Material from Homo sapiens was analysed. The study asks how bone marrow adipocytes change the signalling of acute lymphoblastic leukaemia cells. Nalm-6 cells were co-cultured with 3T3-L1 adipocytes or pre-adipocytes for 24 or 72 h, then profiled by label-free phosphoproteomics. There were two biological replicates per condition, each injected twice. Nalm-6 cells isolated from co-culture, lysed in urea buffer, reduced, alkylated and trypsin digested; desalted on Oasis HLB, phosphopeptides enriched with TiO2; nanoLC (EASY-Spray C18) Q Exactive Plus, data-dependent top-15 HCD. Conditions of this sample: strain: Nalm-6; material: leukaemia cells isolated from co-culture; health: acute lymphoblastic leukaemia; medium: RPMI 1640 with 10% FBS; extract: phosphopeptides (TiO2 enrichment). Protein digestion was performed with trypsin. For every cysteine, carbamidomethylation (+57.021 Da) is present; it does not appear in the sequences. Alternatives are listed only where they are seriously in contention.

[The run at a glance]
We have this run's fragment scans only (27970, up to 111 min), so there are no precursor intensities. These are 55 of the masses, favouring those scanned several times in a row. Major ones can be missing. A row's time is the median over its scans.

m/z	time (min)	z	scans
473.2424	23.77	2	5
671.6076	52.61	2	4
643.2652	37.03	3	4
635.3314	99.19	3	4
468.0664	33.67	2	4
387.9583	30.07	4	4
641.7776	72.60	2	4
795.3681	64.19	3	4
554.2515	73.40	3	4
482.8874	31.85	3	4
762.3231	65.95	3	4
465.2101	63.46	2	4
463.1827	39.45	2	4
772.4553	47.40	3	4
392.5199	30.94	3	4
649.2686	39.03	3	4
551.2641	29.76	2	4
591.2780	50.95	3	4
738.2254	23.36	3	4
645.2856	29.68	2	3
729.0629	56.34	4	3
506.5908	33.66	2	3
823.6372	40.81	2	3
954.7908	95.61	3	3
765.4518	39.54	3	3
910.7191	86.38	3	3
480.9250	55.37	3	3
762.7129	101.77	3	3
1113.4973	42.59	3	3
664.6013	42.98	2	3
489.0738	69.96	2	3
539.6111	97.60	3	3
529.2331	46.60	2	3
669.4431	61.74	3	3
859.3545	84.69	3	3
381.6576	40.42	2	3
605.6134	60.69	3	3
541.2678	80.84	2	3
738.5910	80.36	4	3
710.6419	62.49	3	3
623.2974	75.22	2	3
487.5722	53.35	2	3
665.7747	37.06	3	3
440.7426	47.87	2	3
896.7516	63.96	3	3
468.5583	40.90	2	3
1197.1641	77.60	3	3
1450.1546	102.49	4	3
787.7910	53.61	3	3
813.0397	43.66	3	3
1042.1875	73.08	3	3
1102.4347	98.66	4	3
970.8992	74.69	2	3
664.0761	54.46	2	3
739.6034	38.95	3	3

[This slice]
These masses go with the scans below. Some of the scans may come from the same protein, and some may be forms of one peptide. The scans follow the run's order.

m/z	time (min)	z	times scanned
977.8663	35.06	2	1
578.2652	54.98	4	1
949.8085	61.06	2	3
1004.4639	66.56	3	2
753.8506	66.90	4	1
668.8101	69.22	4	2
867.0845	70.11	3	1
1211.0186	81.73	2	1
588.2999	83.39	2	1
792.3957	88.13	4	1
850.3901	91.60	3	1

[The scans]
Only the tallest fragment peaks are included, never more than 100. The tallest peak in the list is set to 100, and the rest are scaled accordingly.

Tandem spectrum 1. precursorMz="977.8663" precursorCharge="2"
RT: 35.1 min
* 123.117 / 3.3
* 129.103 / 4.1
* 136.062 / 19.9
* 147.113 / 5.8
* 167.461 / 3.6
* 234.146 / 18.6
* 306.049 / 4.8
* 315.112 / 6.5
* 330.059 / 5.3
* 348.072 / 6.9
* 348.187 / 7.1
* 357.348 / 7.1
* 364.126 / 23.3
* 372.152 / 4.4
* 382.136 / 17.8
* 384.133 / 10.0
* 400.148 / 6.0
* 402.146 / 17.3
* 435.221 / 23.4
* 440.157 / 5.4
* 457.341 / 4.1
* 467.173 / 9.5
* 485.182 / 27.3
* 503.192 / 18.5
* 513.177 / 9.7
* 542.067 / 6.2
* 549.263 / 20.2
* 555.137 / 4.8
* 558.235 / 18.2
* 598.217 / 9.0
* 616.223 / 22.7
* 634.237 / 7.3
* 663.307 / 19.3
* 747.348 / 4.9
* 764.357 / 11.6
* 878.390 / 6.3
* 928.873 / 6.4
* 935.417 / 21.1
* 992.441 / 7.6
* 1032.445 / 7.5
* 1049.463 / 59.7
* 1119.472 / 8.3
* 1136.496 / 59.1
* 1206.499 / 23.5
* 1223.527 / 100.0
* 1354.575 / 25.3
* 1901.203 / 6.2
Peak assignments:
147.11  y1 +K
234.15  y2 +S
348.19  y3 +N
435.22  y4 +S
549.26  y5 +N
663.31  y6 +N
764.36  y7 +T
935.42  y9 +GN
992.44  y10 +G
1049.46  y11 +G
1136.50  y12 +S
1223.53  y13 +S
1354.58  y14 +M
129.10  y1-H2O
1032.45  y11-NH3
1119.47  y12-NH3
1206.50  y13-NH3
315.11  b4-H3PO4
402.15  b5-H3PO4
503.19  b6-H3PO4
634.24  b7-H3PO4
928.87  parent-H3PO4(2+)
Peptide call: MS[Phospho]GGSTMSSGGGNTNNSNSK
Assignment confidence: leaning
Not ruled out: MSGGS[Phospho]TMSSGGGNTNNSNSK (doubtful)
These differ only in where the modification sits.
From: LIM domain-binding protein 1 (LDB1, Q86U70)

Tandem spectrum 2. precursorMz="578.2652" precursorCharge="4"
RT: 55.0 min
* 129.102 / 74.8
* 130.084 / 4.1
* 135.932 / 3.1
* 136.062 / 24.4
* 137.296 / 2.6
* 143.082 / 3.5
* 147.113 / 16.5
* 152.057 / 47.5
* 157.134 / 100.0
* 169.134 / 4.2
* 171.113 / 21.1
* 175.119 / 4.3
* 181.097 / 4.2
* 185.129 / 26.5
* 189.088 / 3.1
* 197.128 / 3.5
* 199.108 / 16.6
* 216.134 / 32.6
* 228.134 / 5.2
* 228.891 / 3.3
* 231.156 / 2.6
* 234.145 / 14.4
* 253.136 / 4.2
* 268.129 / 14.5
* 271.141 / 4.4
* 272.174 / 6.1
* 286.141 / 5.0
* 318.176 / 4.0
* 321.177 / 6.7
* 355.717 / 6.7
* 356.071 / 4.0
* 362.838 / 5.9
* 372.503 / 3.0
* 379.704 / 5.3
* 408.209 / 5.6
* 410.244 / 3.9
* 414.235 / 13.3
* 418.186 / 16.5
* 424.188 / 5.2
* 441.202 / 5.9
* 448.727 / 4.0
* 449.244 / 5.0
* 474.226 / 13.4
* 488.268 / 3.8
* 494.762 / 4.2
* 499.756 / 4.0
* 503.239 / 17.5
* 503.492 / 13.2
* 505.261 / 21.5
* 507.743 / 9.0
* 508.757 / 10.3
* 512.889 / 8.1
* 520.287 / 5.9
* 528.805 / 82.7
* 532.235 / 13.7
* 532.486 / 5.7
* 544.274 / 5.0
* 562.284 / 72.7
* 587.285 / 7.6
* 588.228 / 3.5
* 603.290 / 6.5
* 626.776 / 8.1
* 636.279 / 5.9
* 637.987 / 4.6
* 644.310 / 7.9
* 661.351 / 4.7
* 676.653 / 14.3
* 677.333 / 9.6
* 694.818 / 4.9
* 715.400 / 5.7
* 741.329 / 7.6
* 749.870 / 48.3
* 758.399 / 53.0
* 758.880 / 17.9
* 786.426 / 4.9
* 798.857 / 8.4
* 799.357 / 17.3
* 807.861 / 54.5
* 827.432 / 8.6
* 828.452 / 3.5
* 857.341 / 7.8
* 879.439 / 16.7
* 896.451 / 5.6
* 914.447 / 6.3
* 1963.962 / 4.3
Peak assignments:
147.11  y1 +K
234.15  y2 +S
321.18  y3 +S
408.21  y4 +S
505.26  y5 +P
253.14  y5(2+)
562.28  y6 +G
661.35  y7 +V
758.40  y8 +P
379.70  y8(2+)
532.24  y20(4+)
185.13  b2 +AL
129.10  y1-H2O
216.13  y2-H2O
544.27  y6-H2O
827.43  y9-H3PO4
694.82  y14-H3PO4(2+)
807.86  y16-H3PO4(2+)
157.13  a2
268.13  int(PTS-H2O)
286.14  int(PTS)
414.24  int(PTSK)
532.49  y20(4+) iso1
Peptide call: ALPTSKPEGS[Phospho]LHSS[Phospho]PVGPSSSK
Assignment confidence: leaning
Not ruled out: ALPTSKPEGS[Phospho]LHS[Phospho]SPVGPSSSK (doubtful); ALPTSKPEGSLHS[Phospho]S[Phospho]PVGPSSSK (doubtful)
These differ only in where the modification sits.
From: Zinc finger CCCH domain-containing protein 4 (ZC3H4, Q9UPT8)

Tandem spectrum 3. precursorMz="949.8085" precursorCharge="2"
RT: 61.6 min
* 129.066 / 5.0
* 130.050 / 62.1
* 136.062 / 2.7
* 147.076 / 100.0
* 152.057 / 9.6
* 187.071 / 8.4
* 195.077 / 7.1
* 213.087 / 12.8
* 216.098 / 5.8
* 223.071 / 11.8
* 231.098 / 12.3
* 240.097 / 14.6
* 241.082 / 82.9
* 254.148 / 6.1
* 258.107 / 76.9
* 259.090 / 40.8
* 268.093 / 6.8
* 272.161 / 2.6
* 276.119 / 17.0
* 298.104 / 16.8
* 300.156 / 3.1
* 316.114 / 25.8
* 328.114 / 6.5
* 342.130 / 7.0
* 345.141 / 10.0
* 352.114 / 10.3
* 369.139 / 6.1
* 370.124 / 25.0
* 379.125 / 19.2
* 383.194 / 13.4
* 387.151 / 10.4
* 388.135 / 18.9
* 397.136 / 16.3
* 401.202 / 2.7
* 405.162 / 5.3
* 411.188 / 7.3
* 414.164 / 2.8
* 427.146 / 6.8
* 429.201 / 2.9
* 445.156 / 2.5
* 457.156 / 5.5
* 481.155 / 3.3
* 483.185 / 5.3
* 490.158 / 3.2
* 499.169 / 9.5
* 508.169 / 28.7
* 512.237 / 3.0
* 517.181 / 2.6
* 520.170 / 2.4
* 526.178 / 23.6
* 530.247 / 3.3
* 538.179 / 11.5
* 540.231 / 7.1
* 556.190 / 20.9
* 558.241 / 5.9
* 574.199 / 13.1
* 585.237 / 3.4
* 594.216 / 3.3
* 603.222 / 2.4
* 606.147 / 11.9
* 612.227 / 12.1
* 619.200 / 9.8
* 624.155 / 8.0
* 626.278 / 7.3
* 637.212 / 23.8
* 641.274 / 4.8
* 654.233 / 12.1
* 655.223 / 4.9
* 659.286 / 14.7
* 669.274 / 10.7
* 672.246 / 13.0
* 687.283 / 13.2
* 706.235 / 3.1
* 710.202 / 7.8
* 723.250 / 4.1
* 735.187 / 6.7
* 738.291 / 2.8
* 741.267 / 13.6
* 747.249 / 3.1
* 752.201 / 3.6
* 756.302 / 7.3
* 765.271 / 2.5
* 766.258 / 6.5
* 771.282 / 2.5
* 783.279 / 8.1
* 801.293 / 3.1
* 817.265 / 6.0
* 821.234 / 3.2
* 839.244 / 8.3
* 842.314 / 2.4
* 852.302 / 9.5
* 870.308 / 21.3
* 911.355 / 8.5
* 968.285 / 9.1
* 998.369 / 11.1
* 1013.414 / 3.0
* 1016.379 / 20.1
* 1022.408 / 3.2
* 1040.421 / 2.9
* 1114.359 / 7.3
Peak assignments:
147.08  y1 +Q
276.12  y2 +E
405.16  y3 +E
259.09  b2 +EE
388.14  b3 +E
517.18  b4 +E
574.20  b5 +G
687.28  b6 +I
129.07  y1-H2O
130.05  y1-NH3
258.11  y2-H2O
387.15  y3-H2O
603.22  y5-H3PO4
1114.36  y9-H3PO4
241.08  b2-H2O
370.12  b3-H2O
499.17  b4-H2O
556.19  b5-H2O
669.27  b6-H2O
756.30  b7-H2O
1013.41  b9-H2O
231.10  a2
659.29  a6
187.07  int(EG)
216.10  int(SQ)
298.10  int(EEG-H2O)
300.16  int(EGI)
316.11  int(EEG)
345.14  int(SQE)
429.20  int(EEGI)
445.16  int(EEEG)
Peptide call: EEEEGISQES[Phospho]S[Phospho]EEEQ
Assignment confidence: fairly confident
Not ruled out: EEEEGIS[Phospho]QESS[Phospho]EEEQ (doubtful); EEEEGIS[Phospho]QES[Phospho]SEEEQ (doubtful)
These differ only in where the modification sits.
From: High mobility group protein HMG-I/HMG-Y (HMGA1, P17096)

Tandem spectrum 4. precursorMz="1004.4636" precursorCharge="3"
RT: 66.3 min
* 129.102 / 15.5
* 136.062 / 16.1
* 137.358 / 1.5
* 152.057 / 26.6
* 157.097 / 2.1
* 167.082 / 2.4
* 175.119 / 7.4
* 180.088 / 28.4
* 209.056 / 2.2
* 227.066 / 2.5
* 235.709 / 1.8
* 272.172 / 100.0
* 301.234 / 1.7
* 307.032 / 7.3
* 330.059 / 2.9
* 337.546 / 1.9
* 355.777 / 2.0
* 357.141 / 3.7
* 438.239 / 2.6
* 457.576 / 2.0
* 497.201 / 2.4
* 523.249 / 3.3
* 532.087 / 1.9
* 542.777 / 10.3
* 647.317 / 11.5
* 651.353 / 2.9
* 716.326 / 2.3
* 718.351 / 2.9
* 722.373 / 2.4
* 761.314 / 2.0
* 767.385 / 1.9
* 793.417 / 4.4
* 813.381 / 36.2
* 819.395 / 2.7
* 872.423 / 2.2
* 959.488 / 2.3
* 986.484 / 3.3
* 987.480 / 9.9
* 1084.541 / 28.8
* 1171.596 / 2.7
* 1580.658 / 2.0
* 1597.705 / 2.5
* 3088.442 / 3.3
Peak assignments:
175.12  y1 +R
272.17  y2 +P
647.32  y5 +PYD
718.35  y6 +A
819.40  y7 +T
987.48  y9 +PA
1084.54  y10 +P
542.78  y10(2+)
722.37  b8
793.42  b9 +A
872.42  y8-H2O
959.49  b11-H2O
357.14  int(PSGD)
523.25  int(PGPAEA)
Peptide call: AAKPGPAEAPSPTASPSGDAS[Phospho]PPATAPYDPR
Assignment confidence: tentative
Not ruled out: AAKPGPAEAPSPTAS[Phospho]PSGDASPPATAPYDPR (doubtful); AAKPGPAEAPS[Phospho]PTASPSGDASPPATAPYDPR (doubtful)
These differ only in where the modification sits.
From: Zinc finger CCCH domain-containing protein 4 (ZC3H4, Q9UPT8)

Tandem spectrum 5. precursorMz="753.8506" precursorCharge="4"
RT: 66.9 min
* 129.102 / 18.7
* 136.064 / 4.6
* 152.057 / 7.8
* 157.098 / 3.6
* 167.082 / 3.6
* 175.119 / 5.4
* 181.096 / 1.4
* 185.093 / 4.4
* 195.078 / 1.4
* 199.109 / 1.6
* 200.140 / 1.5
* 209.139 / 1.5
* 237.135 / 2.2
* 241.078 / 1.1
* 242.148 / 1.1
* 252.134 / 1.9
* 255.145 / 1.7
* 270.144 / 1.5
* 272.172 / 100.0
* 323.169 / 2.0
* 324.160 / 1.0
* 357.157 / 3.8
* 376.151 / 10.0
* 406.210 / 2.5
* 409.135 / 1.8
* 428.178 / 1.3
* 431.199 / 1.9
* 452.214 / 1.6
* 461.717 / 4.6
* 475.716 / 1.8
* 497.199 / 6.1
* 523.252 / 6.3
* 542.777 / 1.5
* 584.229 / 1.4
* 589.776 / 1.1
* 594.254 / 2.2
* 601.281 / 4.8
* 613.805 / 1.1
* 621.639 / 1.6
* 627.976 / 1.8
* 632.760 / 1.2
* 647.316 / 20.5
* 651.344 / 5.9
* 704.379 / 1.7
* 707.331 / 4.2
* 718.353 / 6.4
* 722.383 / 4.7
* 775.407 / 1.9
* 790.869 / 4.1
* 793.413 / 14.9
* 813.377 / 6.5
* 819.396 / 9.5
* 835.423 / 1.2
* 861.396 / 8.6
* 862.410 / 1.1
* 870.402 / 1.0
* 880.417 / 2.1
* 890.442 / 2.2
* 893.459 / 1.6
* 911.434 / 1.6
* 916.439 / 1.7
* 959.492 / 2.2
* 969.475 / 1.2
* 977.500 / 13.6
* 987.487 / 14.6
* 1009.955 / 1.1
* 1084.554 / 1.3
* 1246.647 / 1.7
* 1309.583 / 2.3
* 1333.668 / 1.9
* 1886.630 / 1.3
Peak assignments:
175.12  y1 +R
272.17  y2 +P
647.32  y5 +PYD
324.16  y5(2+)
718.35  y6 +A
819.40  y7 +T
890.44  y8 +A
987.49  y9 +P
1084.55  y10 +P
542.78  y10(2+)
722.38  b8
793.41  b9 +A
977.50  b11 +PS
1246.65  b14 +PTA
1333.67  b15 +S
255.15  y2-NH3
969.48  y9-H2O
790.87  y16-H3PO4(2+)
704.38  b8-H2O
775.41  b9-H2O
959.49  b11-H2O
157.10  int(PS-CO)
167.08  int(PS-H2O)
181.10  int(PT-H2O)
185.09  int(PS)
199.11  int(PT)
200.14  int(AK)
252.13  int(PGP)
270.14  int(PTA)
323.17  int(PGPA)
376.15  int(PYD)
428.18  int(PSGDA)
452.21  int(PGPAE)
523.25  int(PGPAEA)
Peptide call: AAKPGPAEAPSPTASPSGDAS[Phospho]PPATAPYDPR as its M+1 isotope
Assignment confidence: leaning
Not ruled out: AAKPGPAEAPSPTASPS[Phospho]GDASPPATAPYDPR as its M+1 isotope (doubtful)
These differ only in where the modification sits.
From: Zinc finger CCCH domain-containing protein 4 (ZC3H4, Q9UPT8)

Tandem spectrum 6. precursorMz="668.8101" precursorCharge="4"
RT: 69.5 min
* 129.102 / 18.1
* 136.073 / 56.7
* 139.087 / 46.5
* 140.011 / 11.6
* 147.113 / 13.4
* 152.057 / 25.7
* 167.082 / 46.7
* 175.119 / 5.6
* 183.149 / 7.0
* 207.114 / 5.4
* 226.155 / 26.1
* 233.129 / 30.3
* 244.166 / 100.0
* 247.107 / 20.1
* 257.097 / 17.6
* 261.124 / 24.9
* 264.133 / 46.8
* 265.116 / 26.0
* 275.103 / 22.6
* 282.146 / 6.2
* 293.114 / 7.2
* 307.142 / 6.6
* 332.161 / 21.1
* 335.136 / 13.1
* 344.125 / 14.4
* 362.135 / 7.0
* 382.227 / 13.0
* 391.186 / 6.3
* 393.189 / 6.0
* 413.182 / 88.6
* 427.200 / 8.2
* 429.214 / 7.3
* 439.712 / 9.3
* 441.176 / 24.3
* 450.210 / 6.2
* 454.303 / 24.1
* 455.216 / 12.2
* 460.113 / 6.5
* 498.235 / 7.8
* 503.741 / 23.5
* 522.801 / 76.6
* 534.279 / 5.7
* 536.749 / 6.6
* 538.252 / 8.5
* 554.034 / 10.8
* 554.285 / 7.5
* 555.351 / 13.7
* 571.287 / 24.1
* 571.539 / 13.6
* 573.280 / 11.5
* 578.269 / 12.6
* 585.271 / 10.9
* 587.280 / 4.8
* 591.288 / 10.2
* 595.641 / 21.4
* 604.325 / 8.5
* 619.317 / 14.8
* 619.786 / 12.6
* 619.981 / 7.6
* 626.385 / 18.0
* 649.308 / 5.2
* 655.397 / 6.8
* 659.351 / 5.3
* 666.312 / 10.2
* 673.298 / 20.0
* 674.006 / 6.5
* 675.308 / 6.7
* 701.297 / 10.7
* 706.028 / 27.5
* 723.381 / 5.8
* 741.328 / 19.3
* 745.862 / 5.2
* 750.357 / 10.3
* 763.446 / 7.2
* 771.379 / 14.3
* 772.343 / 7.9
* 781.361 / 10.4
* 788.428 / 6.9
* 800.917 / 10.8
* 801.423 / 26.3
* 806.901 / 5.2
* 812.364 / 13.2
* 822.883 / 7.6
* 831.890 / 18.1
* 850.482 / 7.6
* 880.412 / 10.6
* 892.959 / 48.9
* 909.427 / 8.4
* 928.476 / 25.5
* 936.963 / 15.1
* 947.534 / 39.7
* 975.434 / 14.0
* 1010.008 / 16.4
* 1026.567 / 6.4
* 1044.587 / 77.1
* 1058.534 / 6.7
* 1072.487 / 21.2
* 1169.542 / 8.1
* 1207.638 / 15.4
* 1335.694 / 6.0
Peak assignments:
147.11  y1 +K
244.17  y2 +P
454.30  y4 +PL
555.35  y5 +T
626.39  y6 +A
763.45  y7 +H
382.23  y7(2+)
850.48  y8 +S
947.53  y9 +P
1044.59  y10 +P
522.80  y10(2+)
1207.64  y11 +Y
604.33  y11(2+)
1335.69  y12 +Q
800.92  y14(2+) +HQ
534.28  y14(3+)
892.96  y16(2+) +PS
595.64  y16(3+)
928.48  y17(2+) +A
619.32  y17(3+)
1010.01  y18(2+) +Y
1058.53  y19(2+) +P
706.03  y19(3+)
554.03  y20(4+) +P
293.11  b2 +EY
460.11  b3 +S[Phospho]
129.10  y1-H2O
226.16  y2-H2O
1026.57  y10-H2O
659.35  y12-H2O(2+)
723.38  y13-H2O(2+)
275.10  b2-H2O
362.14  b3-H3PO4
265.12  a2
233.13  int(PY-CO)
261.12  int(PY)
264.13  int(PPS-H2O)
282.15  int(PPS)
332.16  int(PYA)
393.19  int(APSH)
429.21  int(PPYA)
450.21  int(PSHQ)
578.27  int(PSHQQ)
591.29  int(PPSHAT)
741.33  int(PSHQQY)
136.07  imm(Y)
554.29  y20(4+) iso1
Peptide call: EYS[Phospho]PPYAPSHQQYPPSHATPLPK
Assignment confidence: confident
Not ruled out: none close
From: Zinc finger CCCH domain-containing protein 4 (ZC3H4, Q9UPT8)

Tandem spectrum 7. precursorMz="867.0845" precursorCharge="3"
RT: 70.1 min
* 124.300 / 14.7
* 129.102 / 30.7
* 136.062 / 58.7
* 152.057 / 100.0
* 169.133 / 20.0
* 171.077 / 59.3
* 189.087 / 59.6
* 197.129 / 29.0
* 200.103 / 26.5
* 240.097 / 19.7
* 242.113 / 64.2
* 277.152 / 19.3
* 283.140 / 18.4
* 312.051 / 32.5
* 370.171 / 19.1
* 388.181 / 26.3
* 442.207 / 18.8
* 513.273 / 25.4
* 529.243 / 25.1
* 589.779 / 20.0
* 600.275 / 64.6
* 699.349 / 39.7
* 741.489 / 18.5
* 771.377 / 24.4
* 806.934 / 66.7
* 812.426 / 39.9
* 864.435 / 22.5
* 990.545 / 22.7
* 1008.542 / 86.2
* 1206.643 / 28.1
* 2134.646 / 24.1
Peak assignments:
442.21  y4
529.24  y5 +S
600.28  y6 +A
699.35  y7 +V
812.43  y8 +I
1008.54  y10 +PV
1206.64  y12 +PT
771.38  y15(2+) +PAS[Phospho]
189.09  b2 +ST
388.18  b4 +AQ
990.55  y10-H2O
171.08  b2-H2O
242.11  b3-H2O
370.17  b4-H2O
169.13  int(PV-CO)
197.13  int(PV)
200.10  int(AQ)
Peptide call: STAQQELDGKPAS[Phospho]PTPVIVASHTAN
Assignment confidence: fairly confident
Not ruled out: none close
From: Coatomer subunit beta' (COPB2, P35606)

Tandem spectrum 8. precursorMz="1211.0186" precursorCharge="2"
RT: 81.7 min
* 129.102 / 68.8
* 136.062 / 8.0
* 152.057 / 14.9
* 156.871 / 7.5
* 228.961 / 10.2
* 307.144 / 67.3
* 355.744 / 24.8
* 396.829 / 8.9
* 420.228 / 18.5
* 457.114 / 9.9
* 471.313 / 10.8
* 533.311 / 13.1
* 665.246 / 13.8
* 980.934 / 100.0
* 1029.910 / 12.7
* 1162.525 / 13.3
Peak assignments:
307.14  y2 +CK
420.23  y3 +I
533.31  y4 +L
1029.91  y17(2+)
129.10  y1-H2O
980.93  y17-H3PO4(2+)
Peptide call: FSKPPEDDDANS[Phospho]YENVLICK
Assignment confidence: tentative
Not ruled out: none close
From: Linker for activation of T-cells family member 2 (LAT2, Q9GZY6), if the peptide is right

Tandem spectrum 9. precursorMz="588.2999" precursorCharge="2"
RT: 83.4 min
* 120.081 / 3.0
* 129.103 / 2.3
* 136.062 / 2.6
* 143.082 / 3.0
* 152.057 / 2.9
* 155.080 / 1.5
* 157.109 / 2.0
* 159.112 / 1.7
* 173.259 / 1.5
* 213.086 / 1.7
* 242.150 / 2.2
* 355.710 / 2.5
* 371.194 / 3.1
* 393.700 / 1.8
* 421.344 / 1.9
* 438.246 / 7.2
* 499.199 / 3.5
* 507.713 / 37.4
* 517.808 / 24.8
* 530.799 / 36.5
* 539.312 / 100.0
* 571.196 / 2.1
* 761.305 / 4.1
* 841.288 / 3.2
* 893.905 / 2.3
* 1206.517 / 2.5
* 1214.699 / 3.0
Peak assignments: no assignments
Peptide call: unidentified

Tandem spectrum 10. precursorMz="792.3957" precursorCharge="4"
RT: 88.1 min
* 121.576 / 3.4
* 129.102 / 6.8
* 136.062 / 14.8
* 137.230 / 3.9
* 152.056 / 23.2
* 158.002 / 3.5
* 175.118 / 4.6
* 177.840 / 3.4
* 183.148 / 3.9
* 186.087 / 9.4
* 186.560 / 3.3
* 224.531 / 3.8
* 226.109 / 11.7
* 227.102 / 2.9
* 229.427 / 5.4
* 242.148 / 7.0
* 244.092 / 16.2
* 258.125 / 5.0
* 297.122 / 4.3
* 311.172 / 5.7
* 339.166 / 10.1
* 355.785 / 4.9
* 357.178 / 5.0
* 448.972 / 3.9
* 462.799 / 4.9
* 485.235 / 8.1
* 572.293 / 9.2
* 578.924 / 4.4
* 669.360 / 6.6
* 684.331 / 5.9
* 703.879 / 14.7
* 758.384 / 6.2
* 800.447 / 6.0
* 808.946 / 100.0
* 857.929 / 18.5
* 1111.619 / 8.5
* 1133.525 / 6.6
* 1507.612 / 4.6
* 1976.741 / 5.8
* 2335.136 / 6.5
Peak assignments:
1111.62  y9
669.36  y11(2+) +PE
857.93  y14(2+) +PIS[Phospho]
572.29  y14(3+)
244.09  b2 +EN
357.18  b3 +L
485.24  b4 +Q
129.10  y1-H2O
703.88  y12-H3PO4(2+)
808.95  y14-H3PO4(2+)
339.17  b3-H2O
186.09  int(QG)
227.10  int(PE)
242.15  int(LQ)
Peptide call: ENLQPQSSGVQGQVPIS[Phospho]PEPLQRPEMLK
Assignment confidence: fairly confident
Not ruled out: none close
From: CUE domain-containing protein 2 (CUEDC2, Q9H467)

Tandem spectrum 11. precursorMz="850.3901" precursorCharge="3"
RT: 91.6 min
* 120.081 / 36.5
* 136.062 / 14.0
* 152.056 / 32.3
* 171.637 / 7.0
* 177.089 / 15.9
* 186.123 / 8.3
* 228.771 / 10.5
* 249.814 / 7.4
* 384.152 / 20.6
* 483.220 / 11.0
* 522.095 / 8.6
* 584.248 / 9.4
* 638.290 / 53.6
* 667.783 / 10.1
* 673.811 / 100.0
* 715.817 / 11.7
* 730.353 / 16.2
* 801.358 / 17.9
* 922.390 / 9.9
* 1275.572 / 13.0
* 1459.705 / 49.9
Peak assignments: no assignments
Peptide call: no reliable match

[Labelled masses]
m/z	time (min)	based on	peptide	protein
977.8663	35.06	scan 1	MS[Phospho]GGSTMSSGGGNTNNSNSK (site uncertain)	LDB1
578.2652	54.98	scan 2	ALPTSKPEGS[Phospho]LHSS[Phospho]PVGPSSSK (site uncertain)	ZC3H4
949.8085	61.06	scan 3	EEEEGISQES[Phospho]S[Phospho]EEEQ (site uncertain)	HMGA1
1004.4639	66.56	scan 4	AAKPGPAEAPSPTASPSGDAS[Phospho]PPATAPYDPR (site uncertain)	ZC3H4
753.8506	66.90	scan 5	AAKPGPAEAPSPTASPSGDAS[Phospho]PPATAPYDPR as its M+1 isotope (site uncertain)	ZC3H4
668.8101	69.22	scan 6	EYS[Phospho]PPYAPSHQQYPPSHATPLPK	ZC3H4
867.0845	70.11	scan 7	STAQQELDGKPAS[Phospho]PTPVIVASHTAN	COPB2
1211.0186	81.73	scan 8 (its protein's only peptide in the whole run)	FSKPPEDDDANS[Phospho]YENVLICK (uncertain)	LAT2, if the peptide is right (rests on one peptide)
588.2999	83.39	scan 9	unassigned	-
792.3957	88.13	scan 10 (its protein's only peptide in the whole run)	ENLQPQSSGVQGQVPIS[Phospho]PEPLQRPEMLK	CUEDC2 (rests on one peptide)
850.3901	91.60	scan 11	unassigned	-

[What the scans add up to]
- Scans 2, 4, 5 and 6: 3 peptides of Zinc finger CCCH domain-containing protein 4 (ZC3H4, Q9UPT8). These scans cover residues 157-179, 895-916 and 1094-1124 of its 1303 residues.